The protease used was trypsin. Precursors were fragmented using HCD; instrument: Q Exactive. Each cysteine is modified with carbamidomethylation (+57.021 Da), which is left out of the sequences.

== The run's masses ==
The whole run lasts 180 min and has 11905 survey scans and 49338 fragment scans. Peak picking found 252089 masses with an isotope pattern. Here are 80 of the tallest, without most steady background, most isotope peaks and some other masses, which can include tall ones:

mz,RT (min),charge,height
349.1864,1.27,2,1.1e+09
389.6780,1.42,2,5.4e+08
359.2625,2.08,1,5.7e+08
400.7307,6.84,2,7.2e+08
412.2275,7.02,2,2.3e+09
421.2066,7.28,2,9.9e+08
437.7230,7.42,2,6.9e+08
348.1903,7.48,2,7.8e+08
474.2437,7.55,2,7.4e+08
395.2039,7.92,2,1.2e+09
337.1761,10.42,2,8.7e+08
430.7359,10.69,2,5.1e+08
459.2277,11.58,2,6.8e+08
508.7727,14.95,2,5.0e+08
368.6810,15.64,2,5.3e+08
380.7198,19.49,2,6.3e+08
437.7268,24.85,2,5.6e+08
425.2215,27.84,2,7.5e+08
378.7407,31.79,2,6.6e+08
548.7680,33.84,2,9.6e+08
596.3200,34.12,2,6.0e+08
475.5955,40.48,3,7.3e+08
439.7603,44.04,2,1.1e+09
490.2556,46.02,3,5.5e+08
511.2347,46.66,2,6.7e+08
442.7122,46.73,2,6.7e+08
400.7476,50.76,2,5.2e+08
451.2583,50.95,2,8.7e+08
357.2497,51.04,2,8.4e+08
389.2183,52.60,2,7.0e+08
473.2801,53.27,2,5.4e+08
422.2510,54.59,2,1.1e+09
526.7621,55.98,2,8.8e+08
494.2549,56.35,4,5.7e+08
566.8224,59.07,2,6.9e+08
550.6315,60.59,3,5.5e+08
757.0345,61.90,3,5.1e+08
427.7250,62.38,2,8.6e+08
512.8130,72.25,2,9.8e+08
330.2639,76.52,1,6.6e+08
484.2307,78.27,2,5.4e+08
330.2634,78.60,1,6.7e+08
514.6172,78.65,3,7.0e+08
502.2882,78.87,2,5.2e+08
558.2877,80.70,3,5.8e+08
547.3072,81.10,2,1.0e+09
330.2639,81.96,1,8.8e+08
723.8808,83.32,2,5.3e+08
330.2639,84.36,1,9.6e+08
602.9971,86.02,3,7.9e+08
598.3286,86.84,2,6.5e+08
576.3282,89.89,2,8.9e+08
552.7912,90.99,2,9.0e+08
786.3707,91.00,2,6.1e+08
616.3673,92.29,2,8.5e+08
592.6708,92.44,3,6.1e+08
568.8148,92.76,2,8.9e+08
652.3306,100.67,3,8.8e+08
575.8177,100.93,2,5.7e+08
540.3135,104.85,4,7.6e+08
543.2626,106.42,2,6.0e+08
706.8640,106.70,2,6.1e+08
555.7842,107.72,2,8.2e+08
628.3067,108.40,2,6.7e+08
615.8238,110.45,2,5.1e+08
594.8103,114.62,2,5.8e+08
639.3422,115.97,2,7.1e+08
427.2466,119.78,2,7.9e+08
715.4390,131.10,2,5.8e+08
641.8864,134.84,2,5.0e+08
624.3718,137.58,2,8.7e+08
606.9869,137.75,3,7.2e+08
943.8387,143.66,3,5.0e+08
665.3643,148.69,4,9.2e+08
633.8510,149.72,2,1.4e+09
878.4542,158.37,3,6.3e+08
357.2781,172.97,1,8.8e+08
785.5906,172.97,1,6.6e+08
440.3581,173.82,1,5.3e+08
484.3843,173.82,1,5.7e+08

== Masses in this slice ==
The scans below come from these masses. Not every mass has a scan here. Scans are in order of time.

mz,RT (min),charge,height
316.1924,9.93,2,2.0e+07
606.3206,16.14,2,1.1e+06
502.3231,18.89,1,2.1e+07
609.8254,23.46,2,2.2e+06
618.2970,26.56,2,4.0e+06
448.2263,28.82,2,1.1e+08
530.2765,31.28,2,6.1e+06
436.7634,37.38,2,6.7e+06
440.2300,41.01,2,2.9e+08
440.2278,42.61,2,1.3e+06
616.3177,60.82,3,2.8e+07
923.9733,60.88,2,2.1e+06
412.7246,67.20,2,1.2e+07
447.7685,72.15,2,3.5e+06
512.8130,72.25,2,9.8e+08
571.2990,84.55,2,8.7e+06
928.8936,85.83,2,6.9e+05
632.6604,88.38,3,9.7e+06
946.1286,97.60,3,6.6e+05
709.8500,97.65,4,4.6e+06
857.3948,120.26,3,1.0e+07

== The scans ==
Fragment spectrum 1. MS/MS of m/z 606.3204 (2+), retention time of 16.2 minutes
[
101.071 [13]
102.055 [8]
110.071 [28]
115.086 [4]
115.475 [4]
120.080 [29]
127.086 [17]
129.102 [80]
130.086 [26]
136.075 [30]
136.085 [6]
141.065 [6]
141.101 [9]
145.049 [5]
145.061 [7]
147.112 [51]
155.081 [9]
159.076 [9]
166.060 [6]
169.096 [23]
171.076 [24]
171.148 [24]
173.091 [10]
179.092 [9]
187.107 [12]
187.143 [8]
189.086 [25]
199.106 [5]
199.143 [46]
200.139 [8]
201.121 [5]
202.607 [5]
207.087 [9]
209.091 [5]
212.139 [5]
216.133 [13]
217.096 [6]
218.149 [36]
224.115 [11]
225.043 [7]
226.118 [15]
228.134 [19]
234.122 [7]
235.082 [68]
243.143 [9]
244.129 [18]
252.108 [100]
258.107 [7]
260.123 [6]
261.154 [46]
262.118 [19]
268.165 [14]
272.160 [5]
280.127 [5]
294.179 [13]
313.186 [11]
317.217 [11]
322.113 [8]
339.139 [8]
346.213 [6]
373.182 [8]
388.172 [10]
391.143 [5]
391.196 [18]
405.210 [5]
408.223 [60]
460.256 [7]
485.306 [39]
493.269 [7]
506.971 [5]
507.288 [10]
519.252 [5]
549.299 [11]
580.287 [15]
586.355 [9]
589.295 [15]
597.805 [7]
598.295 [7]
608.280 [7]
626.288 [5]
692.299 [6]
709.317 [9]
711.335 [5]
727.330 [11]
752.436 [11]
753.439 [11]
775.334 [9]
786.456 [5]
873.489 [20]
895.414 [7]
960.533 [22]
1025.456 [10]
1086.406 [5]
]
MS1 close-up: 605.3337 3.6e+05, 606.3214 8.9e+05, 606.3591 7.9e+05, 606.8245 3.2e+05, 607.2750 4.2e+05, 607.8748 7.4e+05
Possible identities:
1. NHSSSITPAVAK, 99%
Identified fragments: b2 = 252.11 | y1-H2O = 129.10 | b2-NH3 = 235.08 | y1 = 147.11 | y5 = 485.31 | y2 = 218.15 | H immonium = 110.07 | y1-NH3 = 130.09 | y10 = 960.53 | internal PAV = 268.17 | y11^2 = 549.30 | y3 = 317.22 | b7 = 727.33 | a2 = 224.12 | b7-H2O = 709.32 | y6 = 586.36 | b3-NH3 = 322.11 | y2-H2O = 200.14 | b3 = 339.14 | a6 = 598.30 | prec-NH3^2 = 597.81 | b6-H2O = 608.28 | b6 = 626.29 | y2-NH3 = 201.12

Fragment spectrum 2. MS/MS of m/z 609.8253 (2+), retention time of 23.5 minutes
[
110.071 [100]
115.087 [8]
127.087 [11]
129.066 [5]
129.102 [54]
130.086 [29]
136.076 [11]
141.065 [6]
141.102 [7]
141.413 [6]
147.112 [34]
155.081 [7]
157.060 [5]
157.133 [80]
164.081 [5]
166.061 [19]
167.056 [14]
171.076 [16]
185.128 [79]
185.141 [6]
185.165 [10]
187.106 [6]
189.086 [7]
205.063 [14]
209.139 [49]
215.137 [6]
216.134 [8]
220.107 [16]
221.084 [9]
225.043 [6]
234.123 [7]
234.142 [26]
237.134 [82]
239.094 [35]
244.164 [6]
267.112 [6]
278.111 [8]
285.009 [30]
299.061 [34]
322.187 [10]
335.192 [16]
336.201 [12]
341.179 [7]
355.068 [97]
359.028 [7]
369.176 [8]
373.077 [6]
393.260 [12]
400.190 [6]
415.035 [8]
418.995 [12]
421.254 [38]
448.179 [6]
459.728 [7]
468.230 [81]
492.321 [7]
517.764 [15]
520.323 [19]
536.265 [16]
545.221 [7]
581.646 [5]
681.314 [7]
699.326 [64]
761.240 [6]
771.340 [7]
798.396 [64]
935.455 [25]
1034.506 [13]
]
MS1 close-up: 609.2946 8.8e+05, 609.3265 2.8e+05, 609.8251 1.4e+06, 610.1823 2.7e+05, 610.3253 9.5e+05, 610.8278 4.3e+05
Possible identities:
1. AIVHVYNSTSK, 99%
Identified fragments: H immonium = 110.07 | internal VH = 237.13 | y8^2 = 468.23 | a2 = 157.13 | b2 = 185.13 | y7 = 798.40 | y6 = 699.33 | y1-H2O = 129.10 | internal VH-CO = 209.14 | b4 = 421.25 | y1 = 147.11 | y1-NH3 = 130.09 | y2 = 234.14 | y8 = 935.46 | b5 = 520.32 | y5 = 536.27 | y3 = 335.19 | internal ST-H2O = 171.08 | y9^2 = 517.76 | a4 = 393.26 | internal VHV = 336.20 | Y immonium = 136.08 | y2-H2O = 216.13 | internal YN = 278.11 | internal ST = 189.09 | y6-H2O = 681.31

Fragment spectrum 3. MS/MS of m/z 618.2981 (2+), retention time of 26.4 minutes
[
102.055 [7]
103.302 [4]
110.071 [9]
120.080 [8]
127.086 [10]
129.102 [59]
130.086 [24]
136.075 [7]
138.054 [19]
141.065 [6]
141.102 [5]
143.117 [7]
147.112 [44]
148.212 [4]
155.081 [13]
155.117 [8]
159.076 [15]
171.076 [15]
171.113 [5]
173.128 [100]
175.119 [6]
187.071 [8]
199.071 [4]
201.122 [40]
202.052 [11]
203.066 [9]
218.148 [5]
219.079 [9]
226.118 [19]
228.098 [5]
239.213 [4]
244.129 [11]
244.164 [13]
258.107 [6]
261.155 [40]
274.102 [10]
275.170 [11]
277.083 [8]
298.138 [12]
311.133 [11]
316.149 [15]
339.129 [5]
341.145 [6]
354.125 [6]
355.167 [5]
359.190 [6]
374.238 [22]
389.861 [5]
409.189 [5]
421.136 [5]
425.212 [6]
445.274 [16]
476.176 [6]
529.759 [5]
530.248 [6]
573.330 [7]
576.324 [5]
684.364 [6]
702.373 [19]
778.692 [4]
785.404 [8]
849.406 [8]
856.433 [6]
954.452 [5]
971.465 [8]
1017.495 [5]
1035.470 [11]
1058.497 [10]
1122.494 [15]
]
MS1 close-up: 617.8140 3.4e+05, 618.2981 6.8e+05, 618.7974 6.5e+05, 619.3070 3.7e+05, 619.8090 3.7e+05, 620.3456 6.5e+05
Possible identities:
1. ISDAM(ox)EQALNK, 99%
Identified fragments: a2 = 173.13 | y1-H2O = 129.10 | y1 = 147.11 | y2 = 261.16 | b2 = 201.12 | y1-NH3 = 130.09 | y3 = 374.24 | y6 = 702.37 | y4 = 445.27 | b3 = 316.15 | y10 = 1122.49 | internal DA-CO = 159.08 | b3-H2O = 298.14 | y9 = 1035.47 | y2-NH3 = 244.13 | internal SDA = 274.10 | internal SD = 203.07 | internal AM(ox) = 219.08 | y7 = 849.41 | internal M(ox)E = 277.08 | internal DA = 187.07 | y5 = 573.33 | E immonium = 102.06 | y7^2 = 425.21 | internal EQ = 258.11 | y6-H2O = 684.36 | internal AM(ox)EQ = 476.18 | internal SDAM(ox) = 421.14

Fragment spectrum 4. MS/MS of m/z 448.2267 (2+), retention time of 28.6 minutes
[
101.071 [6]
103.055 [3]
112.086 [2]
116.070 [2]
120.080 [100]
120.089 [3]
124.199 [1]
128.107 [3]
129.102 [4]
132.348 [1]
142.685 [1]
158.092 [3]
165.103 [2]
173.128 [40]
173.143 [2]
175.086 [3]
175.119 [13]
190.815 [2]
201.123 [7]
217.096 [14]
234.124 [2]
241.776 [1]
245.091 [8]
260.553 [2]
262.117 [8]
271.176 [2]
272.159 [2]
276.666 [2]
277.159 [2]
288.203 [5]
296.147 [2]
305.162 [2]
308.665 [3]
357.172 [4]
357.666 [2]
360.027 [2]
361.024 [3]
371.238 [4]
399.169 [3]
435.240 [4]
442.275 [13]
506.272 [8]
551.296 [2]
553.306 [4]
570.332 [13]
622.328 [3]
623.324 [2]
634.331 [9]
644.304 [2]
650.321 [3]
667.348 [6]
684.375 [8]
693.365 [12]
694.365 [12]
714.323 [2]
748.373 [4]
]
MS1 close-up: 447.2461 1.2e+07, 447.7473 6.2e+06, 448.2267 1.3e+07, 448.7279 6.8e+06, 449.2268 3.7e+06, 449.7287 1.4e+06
Possible identities:
1. FNQAM(ox)LR, 99%
Identified fragments: F immonium = 120.08 | y5-CH4SO = 570.33 | y4-CH4SO = 442.28 | y1 = 175.12 | y5 = 634.33 | y6-CH4SO = 684.38 | y4 = 506.27 | b2-NH3 = 245.09 | b2 = 262.12 | Q immonium = 101.07 | y2 = 288.20 | y3-CH4SO = 371.24 | y3 = 435.24 | y6 = 748.37 | y1-NH3 = 158.09 | y2-NH3 = 271.18 | a2 = 234.12 | R-NH3 immonium = 112.09

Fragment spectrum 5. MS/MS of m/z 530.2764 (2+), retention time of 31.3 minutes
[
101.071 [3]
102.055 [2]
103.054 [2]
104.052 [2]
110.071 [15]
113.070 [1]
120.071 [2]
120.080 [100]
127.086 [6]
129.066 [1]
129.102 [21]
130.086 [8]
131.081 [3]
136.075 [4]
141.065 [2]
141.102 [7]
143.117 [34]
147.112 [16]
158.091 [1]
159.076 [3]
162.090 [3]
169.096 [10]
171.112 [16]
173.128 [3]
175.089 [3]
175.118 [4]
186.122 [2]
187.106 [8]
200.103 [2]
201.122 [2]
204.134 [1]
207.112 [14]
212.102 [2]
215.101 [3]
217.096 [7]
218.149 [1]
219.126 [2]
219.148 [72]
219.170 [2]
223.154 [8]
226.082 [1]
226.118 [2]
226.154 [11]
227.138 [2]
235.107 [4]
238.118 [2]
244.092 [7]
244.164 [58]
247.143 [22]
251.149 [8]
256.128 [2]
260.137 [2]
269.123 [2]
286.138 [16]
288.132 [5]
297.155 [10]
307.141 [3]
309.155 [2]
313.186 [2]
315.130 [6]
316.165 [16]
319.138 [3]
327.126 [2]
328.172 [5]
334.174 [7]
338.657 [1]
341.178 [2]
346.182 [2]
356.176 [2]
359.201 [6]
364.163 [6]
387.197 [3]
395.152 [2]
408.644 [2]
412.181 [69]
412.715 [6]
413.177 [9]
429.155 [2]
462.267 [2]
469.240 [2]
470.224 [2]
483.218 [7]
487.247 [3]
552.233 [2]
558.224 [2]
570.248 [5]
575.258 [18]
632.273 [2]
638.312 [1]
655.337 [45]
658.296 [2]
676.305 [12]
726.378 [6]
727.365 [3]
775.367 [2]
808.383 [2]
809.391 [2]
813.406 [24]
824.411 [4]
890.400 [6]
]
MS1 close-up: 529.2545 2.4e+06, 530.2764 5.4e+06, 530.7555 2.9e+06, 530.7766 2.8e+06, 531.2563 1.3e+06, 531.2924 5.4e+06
Possible identities:
1. VFSAPAQDPK, 99%
Identified fragments: F immonium = 120.08 | a2 = 219.15 | internal PAQD = 412.18 | y2 = 244.16 | y6 = 655.34 | y8 = 813.41 | b2 = 247.14 | y1-H2O = 129.10 | y1 = 147.11 | b3-H2O = 316.17 | internal FS-CO = 207.11 | y2-H2O = 226.15 | internal PAQ = 297.16 | internal AP = 169.10 | y1-NH3 = 130.09 | internal AP-CO = 141.10 | b3 = 334.17 | internal QD = 244.09 | internal FS-H2O = 217.10 | internal AQD = 315.13 | y7 = 726.38 | y6^2 = 328.17 | internal FS = 235.11 | y4 = 487.25 | b4-H2O = 387.20 | Q immonium = 101.07 | internal SA = 159.08 | internal SA-CO = 131.08 | internal SAP-H2O = 238.12 | internal AQ = 200.10 | y2-NH3 = 227.14 | y4-H2O = 469.24 | y4-NH3 = 470.22 | internal SAP = 256.13 | y3-H2O = 341.18 | internal SA-H2O = 141.07 | y6-NH3 = 638.31

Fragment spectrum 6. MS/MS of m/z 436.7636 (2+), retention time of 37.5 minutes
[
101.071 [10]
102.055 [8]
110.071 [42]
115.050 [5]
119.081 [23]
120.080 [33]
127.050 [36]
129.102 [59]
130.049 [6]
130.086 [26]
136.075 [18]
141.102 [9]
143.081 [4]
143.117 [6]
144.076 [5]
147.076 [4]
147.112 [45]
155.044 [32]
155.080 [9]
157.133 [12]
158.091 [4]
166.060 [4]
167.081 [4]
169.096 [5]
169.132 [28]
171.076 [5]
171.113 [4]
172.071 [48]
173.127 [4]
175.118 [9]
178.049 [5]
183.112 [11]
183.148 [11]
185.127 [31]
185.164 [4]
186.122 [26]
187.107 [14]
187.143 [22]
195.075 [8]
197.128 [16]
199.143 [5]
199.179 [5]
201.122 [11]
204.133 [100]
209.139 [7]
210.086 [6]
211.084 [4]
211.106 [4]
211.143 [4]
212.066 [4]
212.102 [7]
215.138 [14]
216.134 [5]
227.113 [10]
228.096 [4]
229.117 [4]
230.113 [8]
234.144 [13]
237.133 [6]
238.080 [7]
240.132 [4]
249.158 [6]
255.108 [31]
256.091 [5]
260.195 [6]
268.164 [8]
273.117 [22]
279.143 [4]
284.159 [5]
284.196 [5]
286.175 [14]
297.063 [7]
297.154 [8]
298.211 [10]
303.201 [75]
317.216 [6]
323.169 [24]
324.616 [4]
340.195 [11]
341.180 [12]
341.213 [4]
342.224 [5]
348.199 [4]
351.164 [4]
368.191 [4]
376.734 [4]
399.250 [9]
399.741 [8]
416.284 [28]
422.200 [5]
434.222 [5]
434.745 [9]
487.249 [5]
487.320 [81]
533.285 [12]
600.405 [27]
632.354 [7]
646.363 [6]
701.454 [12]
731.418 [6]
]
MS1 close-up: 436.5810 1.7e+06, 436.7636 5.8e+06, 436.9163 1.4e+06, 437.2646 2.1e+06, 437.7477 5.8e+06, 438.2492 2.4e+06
Possible identities:
1. GNTIAIVGK, 99%
Identified fragments: y2 = 204.13 | y5 = 487.32 | y3 = 303.20 | y1-H2O = 129.10 | b2 = 172.07 | y1 = 147.11 | b2-NH3 = 155.04 | b3-H2O = 255.11 | internal IA = 185.13 | y4 = 416.28 | y6 = 600.41 | y1-NH3 = 130.09 | y2-H2O = 186.12 | b3 = 273.12 | internal TI-CO = 187.14 | internal TI-H2O = 197.13 | y2-NH3 = 187.11 | internal TI = 215.14 | y3-NH3 = 286.18 | internal IA-CO = 157.13 | y7 = 701.45 | internal IAI = 298.21 | y8-NH3^2 = 399.74 | a2 = 144.08 | b3-NH3 = 256.09 | y7-H2O^2 = 342.22 | internal AIV = 284.20 | internal AIVG = 341.21 | b4-H2O = 368.19

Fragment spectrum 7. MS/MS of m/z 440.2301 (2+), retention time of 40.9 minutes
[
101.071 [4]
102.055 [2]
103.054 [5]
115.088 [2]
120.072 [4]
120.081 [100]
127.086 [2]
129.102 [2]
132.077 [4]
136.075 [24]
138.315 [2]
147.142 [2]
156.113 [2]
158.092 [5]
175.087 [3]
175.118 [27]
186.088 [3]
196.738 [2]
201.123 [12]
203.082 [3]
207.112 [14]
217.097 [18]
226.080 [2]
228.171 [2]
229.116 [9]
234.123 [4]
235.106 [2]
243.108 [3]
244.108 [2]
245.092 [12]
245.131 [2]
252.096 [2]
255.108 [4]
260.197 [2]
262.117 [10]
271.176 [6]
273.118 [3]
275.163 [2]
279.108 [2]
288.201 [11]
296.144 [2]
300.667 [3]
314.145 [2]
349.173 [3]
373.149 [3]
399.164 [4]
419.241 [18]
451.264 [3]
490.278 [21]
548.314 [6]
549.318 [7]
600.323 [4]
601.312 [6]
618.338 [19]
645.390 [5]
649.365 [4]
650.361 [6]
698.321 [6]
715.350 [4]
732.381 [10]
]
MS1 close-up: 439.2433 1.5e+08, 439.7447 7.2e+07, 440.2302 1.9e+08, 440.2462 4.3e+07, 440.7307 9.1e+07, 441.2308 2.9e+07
Compared with scan 4, the neutral mass is about 15.99 Da lighter. Shared peaks include scan 4's b2, y1 and y2. Shifted by that mass: that scan's y3 to 419.24, y4 to 490.28, y5 to 618.34, y6 to 732.38.
Possible identities:
1. FNQAMLR, 99%
Identified fragments: F immonium = 120.08 | y1 = 175.12 | y4 = 490.28 | y5 = 618.34 | y3 = 419.24 | b2-NH3 = 245.09 | y2 = 288.20 | y6 = 732.38 | b2 = 262.12 | y2-NH3 = 271.18 | y5-NH3 = 601.31 | y1-NH3 = 158.09 | Q immonium = 101.07 | y6-NH3 = 715.35 | a2 = 234.12 | internal AM = 203.08 | b3-NH3 = 373.15 | internal NQ = 243.11 | internal NQA = 314.15 | internal ML = 245.13 | b2-H2O = 244.11

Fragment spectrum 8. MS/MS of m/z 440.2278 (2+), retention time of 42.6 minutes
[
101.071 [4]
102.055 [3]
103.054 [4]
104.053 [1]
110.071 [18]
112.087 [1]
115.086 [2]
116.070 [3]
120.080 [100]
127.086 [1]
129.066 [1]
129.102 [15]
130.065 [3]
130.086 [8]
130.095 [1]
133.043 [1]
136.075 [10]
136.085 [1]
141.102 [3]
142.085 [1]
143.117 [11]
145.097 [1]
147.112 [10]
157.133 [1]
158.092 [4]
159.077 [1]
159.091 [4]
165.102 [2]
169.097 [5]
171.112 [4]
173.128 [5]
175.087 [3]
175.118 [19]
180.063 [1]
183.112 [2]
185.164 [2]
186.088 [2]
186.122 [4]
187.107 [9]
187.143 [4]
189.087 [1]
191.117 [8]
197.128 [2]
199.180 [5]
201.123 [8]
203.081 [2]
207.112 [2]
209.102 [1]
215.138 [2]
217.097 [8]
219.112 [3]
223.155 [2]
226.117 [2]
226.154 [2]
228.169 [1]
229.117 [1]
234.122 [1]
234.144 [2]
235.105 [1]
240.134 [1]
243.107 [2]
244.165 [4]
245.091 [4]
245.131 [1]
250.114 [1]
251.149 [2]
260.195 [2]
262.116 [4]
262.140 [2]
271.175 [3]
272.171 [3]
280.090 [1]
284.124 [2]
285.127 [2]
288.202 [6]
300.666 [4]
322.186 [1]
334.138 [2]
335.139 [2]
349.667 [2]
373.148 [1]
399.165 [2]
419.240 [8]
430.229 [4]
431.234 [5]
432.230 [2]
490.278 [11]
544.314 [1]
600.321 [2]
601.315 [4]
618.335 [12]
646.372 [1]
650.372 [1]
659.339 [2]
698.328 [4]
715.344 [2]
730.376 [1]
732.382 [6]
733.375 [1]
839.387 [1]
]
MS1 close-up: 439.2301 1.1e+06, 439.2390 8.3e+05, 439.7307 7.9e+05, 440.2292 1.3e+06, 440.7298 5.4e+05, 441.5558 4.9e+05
The same precursor as scan 7, but 2 min later. The peaks in common include scan 7's b2, y1, y2, y3, y4, y5 and y6.
Possible identities:
1. FNQAMLR, 99%
Identified fragments: F immonium = 120.08 | y1 = 175.12 | y5 = 618.34 | y4 = 490.28 | y3 = 419.24 | y2 = 288.20 | y6 = 732.38 | b2-NH3 = 245.09 | b2 = 262.12 | Q immonium = 101.07 | y1-NH3 = 158.09 | y5-NH3 = 601.32 | y2-NH3 = 271.18 | y6-NH3 = 715.34 | internal NQ = 243.11 | a2 = 234.12 | R-NH3 immonium = 112.09 | b3-NH3 = 373.15 | M immonium = 104.05 | internal ML = 245.13

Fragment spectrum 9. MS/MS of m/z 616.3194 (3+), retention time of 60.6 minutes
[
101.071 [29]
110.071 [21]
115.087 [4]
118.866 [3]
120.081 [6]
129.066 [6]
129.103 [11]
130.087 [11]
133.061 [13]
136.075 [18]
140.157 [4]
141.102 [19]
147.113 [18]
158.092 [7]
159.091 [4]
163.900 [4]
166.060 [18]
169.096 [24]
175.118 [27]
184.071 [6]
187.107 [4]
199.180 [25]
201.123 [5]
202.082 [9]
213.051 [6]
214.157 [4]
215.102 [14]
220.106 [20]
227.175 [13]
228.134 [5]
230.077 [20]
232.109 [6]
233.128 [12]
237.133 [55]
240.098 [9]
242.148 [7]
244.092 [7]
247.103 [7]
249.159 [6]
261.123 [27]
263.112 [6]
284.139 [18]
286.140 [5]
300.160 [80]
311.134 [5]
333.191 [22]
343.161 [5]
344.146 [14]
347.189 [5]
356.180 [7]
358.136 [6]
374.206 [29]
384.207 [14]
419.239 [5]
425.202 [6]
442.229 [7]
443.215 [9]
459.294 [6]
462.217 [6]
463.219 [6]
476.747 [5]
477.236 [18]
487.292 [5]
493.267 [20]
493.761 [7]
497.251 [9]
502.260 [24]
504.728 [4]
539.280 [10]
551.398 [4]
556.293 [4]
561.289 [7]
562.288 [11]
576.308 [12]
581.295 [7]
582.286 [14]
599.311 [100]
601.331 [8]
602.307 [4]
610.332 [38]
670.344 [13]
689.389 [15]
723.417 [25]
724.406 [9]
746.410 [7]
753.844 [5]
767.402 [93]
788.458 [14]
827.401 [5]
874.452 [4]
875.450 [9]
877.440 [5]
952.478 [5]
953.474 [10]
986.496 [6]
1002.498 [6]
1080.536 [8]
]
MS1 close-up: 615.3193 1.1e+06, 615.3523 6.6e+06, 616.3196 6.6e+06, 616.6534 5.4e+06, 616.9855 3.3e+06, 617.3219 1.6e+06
Possible identities:
1. VHPYLINDQPAPPTER, 99%
Identified fragments: y5 = 599.31 | y7 = 767.40 | y5^2 = 300.16 | b2 = 237.13 | b5 = 610.33 | internal PYL = 374.21 | Q immonium = 101.07 | internal PY = 261.12 | y1 = 175.12 | internal LI-CO = 199.18 | b6 = 723.42 | y4 = 502.26 | internal PA = 169.10 | H immonium = 110.07 | internal ND = 230.08 | internal PA-CO = 141.10 | Y immonium = 136.08 | y7^2 = 384.21 | y5-NH3 = 582.29 | y6 = 670.34 | internal LI = 227.18 | internal PY-CO = 233.13 | b4 = 497.25 | internal ND-CO = 202.08 | internal PYLIN = 601.33 | b9 = 1080.54 | internal DQ = 244.09 | y5-H2O = 581.30 | y1-NH3 = 158.09 | internal NDQ = 358.14 | internal PPTE = 425.20 | b8^2 = 476.75 | internal IND = 343.16 | internal PYLI = 487.29 | y8-H2O = 877.44 | b8 = 952.48 | internal IN = 228.13 | b7^2 = 419.24 | y15^2 = 874.45

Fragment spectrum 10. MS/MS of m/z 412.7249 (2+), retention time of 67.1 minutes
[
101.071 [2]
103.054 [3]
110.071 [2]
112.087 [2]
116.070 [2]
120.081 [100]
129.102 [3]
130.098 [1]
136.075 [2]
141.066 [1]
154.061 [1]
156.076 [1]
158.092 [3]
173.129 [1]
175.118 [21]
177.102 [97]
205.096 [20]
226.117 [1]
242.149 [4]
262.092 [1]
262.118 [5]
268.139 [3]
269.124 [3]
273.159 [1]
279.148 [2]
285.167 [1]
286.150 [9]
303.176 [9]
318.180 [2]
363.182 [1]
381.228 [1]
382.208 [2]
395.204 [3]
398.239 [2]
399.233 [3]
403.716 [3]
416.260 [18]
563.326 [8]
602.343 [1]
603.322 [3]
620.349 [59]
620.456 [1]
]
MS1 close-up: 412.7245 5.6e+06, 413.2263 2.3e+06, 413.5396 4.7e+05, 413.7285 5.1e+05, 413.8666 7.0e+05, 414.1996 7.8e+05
Possible identities:
1. GFGFIQR, 99%
Identified fragments: F immonium = 120.08 | a2 = 177.10 | y5 = 620.35 | y1 = 175.12 | b2 = 205.10 | y3 = 416.26 | y2 = 303.18 | y2-NH3 = 286.15 | y4 = 563.33 | b3 = 262.12 | internal IQ = 242.15 | y3-NH3 = 399.23 | prec-H2O^2 = 403.72 | y1-NH3 = 158.09 | y5-NH3 = 603.32 | Q immonium = 101.07 | R-NH3 immonium = 112.09 | internal GFI = 318.18 | y2-H2O = 285.17

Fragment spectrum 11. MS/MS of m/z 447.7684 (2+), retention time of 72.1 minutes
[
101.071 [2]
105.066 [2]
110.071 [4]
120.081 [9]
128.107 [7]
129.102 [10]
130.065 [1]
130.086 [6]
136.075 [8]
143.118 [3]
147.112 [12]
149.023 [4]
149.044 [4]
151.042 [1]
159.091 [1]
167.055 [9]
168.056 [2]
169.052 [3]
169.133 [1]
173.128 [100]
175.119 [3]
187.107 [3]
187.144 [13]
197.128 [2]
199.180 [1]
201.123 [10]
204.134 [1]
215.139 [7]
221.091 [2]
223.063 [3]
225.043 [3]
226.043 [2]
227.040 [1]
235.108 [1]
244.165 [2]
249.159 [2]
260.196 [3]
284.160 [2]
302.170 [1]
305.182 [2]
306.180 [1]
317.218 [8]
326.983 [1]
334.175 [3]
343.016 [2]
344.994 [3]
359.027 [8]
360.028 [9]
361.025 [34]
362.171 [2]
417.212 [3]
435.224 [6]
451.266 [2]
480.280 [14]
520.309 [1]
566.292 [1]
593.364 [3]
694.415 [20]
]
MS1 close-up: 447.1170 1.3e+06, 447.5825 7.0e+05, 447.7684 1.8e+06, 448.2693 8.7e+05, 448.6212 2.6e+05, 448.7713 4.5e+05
Possible identities:
1. SITIYGIK, 95%
Identified fragments: a2 = 173.13 | y6 = 694.42 | y4 = 480.28 | internal IT-CO = 187.14 | y1 = 147.11 | y1-H2O = 129.10 | b2 = 201.12 | y3 = 317.22 | Y immonium = 136.08 | internal IT = 215.14 | y1-NH3 = 130.09 | internal TIYG = 435.22 | y5 = 593.36 | internal IYG = 334.18 | y2 = 260.20 | b3-H2O = 284.16 | internal IT-H2O = 197.13 | internal YG = 221.09 | b3 = 302.17

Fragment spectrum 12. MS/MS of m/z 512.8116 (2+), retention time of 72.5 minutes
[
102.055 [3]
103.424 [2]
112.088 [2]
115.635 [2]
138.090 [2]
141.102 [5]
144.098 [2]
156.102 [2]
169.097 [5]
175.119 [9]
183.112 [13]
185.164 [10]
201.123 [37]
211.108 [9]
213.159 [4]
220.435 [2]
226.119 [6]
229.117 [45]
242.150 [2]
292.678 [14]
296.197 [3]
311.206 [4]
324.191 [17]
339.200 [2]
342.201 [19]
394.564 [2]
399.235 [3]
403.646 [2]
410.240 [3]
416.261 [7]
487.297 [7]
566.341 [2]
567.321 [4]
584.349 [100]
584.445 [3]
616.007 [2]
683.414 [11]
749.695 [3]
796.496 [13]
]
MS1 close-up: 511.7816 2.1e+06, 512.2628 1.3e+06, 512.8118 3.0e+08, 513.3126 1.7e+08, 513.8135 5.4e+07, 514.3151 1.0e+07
Possible identities:
1. EVLVPAGLAR, 99%
Identified fragments: y6 = 584.35 | b2 = 229.12 | a2 = 201.12 | b3 = 342.20 | b3-H2O = 324.19 | y6^2 = 292.68 | y8 = 796.50 | y7 = 683.41 | internal VL-CO = 185.16 | b2-H2O = 211.11 | y1 = 175.12 | y4 = 416.26 | y5 = 487.30 | internal PAG = 226.12 | internal PA-CO = 141.10 | internal PA = 169.10 | y6-NH3 = 567.32 | internal VL = 213.16 | y4-NH3 = 399.24 | a1 = 102.06 | internal PAGLA = 410.24 | internal PAGL = 339.20 | internal AGL = 242.15 | R-NH3 immonium = 112.09

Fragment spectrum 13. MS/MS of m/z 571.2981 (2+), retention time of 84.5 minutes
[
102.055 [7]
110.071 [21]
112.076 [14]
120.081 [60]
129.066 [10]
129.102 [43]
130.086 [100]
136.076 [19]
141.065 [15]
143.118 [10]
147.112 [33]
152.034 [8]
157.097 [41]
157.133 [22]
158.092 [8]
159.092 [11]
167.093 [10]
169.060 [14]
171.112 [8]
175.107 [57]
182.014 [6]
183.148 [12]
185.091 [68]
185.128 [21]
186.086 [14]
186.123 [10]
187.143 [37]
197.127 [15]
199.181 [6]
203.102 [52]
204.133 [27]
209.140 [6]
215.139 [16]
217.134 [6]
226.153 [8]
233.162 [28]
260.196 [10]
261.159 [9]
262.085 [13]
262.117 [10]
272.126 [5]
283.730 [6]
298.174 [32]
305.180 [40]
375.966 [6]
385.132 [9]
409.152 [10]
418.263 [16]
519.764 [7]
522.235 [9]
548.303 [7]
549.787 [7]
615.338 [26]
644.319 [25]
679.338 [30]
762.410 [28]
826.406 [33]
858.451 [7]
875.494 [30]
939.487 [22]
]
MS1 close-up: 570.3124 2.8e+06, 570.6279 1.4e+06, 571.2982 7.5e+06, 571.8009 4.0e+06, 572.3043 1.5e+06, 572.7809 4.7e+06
Possible identities:
1. TTLFNM(ox)ITGK, 99%
Identified fragments: y1-NH3 = 130.09 | b2-H2O = 185.09 | F immonium = 120.08 | a2 = 175.11 | b2 = 203.10 | y1-H2O = 129.10 | y3 = 305.18 | internal TL-CO = 187.14 | y1 = 147.11 | y7 = 826.41 | b3-H2O = 298.17 | y6 = 679.34 | y8-CH4SO = 875.49 | y7-CH4SO = 762.41 | internal LF-CO = 233.16 | y2 = 204.13 | y6-CH4SO = 615.34 | y8 = 939.49 | internal TL = 215.14 | y4 = 418.26 | internal TL-H2O = 197.13 | internal NM(ox) = 262.09 | internal FNM(ox) = 409.15 | y2-H2O = 186.12 | internal FN = 262.12 | internal LF = 261.16 | internal LFNM(ox) = 522.24

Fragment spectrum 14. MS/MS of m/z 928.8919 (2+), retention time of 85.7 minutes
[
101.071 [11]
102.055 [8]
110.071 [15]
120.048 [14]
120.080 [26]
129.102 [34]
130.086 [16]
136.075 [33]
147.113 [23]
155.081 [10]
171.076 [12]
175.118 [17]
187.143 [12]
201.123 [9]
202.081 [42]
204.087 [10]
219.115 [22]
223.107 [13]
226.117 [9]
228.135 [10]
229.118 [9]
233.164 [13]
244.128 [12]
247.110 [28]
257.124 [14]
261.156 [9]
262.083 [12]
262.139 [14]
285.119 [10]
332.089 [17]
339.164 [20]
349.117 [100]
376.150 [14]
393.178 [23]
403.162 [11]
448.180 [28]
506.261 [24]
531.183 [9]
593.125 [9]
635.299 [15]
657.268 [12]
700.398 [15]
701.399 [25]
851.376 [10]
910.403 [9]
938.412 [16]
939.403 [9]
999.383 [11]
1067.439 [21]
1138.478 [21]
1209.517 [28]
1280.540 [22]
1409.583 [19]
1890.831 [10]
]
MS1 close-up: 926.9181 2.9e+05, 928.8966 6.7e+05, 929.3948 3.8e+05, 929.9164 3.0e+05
Possible identities:
1. SNM(ox)VEAAAESSEELMDK, 99%
Identified fragments: b3 = 349.12 | b2 = 202.08 | y1-H2O = 129.10 | y11 = 1209.52 | internal M(ox)V = 247.11 | b4 = 448.18 | y4 = 506.26 | y1 = 147.11 | y3 = 393.18 | y12 = 1280.54 | internal M(ox)V-CO = 219.12 | y9 = 1067.44 | y10 = 1138.48 | y13 = 1409.58 | b3-NH3 = 332.09 | y8 = 938.41 | y1-NH3 = 130.09 | y5 = 635.30 | y3-NH3 = 376.15 | y2 = 262.14 | y2-H2O = 244.13 | internal NM(ox) = 262.08 | b3-CH4SO = 285.12 | y7 = 851.38 | internal VE = 229.12 | internal VE-CO = 201.12 | E immonium = 102.06

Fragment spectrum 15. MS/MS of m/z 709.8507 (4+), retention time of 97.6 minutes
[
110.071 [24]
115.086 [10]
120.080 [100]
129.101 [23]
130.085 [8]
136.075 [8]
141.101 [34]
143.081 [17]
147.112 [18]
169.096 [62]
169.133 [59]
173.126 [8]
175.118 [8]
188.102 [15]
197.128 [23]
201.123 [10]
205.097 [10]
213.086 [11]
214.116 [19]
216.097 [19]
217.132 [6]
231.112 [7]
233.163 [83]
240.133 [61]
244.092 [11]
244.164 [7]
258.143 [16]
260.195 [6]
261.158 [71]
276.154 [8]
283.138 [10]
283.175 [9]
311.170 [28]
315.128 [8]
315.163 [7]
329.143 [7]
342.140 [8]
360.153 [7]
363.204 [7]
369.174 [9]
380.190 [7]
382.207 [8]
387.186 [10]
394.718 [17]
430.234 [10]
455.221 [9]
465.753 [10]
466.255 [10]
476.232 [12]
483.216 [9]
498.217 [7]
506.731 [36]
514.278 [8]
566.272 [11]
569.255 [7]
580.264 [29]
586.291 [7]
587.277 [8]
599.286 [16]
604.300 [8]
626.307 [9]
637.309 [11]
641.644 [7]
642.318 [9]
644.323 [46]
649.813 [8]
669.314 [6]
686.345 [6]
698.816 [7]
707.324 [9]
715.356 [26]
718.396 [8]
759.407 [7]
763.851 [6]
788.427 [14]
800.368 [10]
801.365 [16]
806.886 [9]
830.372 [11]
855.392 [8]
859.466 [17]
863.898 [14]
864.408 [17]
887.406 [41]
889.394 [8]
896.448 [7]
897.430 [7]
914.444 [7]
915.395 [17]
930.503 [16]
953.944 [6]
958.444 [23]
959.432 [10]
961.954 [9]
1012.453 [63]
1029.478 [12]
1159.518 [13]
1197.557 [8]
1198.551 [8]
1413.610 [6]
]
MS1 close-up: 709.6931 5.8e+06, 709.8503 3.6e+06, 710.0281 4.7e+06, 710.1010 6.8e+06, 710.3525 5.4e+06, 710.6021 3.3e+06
Possible identities:
1. NTGSINVDIPVNSLDTGNEHFTNHLK, 90%
Identified fragments: F immonium = 120.08 | H immonium = 110.07 | y1-H2O = 129.10 | b2 = 216.10 | y1 = 147.11 | b8 = 801.37 | a2 = 188.10 | y15^2 = 863.90 | y17^2 = 961.95 | b5-H2O = 455.22 | y14^2 = 806.89 | b6 = 587.28 | b4-H2O = 342.14 | y1-NH3 = 130.09 | y15-NH3^2 = 855.39 | b4 = 360.15 | b25^3 = 897.43 | b9-H2O = 896.45 | b9 = 914.44 | y17^3 = 641.64 | b6-H2O = 569.26 | y6 = 759.41 | y2 = 260.20 | b7 = 686.35 | b7-NH3 = 669.31

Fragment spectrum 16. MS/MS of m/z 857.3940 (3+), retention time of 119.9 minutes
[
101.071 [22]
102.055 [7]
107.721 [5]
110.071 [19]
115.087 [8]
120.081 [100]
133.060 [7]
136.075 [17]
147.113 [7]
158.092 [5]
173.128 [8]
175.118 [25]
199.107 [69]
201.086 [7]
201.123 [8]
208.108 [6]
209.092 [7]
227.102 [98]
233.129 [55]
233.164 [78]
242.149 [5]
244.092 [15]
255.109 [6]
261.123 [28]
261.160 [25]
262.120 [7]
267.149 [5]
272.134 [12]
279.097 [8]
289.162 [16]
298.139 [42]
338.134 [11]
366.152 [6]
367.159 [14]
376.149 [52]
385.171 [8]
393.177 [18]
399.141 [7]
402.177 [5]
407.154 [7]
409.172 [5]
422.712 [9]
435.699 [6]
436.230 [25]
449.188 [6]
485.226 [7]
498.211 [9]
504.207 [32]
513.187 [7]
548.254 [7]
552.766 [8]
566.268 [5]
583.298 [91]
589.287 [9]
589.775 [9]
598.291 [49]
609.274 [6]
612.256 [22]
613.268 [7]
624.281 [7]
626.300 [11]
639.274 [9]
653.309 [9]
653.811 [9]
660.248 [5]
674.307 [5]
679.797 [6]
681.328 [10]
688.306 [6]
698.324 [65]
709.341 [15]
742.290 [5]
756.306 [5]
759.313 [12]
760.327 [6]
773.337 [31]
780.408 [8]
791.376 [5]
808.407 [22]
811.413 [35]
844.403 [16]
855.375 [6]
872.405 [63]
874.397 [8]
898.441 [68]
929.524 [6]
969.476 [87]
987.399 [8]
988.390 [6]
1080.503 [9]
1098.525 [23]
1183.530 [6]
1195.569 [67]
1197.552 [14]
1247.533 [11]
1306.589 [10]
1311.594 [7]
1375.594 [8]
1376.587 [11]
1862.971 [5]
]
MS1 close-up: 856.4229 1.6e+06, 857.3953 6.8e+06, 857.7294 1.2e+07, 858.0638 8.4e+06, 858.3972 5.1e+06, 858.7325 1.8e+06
Possible identities: unknown

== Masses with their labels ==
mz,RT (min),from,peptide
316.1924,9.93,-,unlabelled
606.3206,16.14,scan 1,NHSSSITPAVAK
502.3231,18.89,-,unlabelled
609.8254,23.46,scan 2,AIVHVYNSTSK
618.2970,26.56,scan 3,ISDAM(ox)EQALNK
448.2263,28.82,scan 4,FNQAM(ox)LR
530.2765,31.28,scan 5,VFSAPAQDPK
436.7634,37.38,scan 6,GNTIAIVGK
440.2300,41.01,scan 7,FNQAMLR
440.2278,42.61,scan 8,FNQAMLR
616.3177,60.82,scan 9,VHPYLINDQPAPPTER
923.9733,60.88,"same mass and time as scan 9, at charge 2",VHPYLINDQPAPPTER
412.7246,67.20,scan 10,GFGFIQR
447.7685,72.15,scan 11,SITIYGIK
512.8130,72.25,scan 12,EVLVPAGLAR
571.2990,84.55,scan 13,TTLFNM(ox)ITGK
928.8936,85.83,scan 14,SNM(ox)VEAAAESSEELMDK
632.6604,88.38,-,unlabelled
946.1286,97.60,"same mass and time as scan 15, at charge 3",NTGSINVDIPVNSLDTGNEHFTNHLK
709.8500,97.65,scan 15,NTGSINVDIPVNSLDTGNEHFTNHLK
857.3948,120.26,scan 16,unlabelled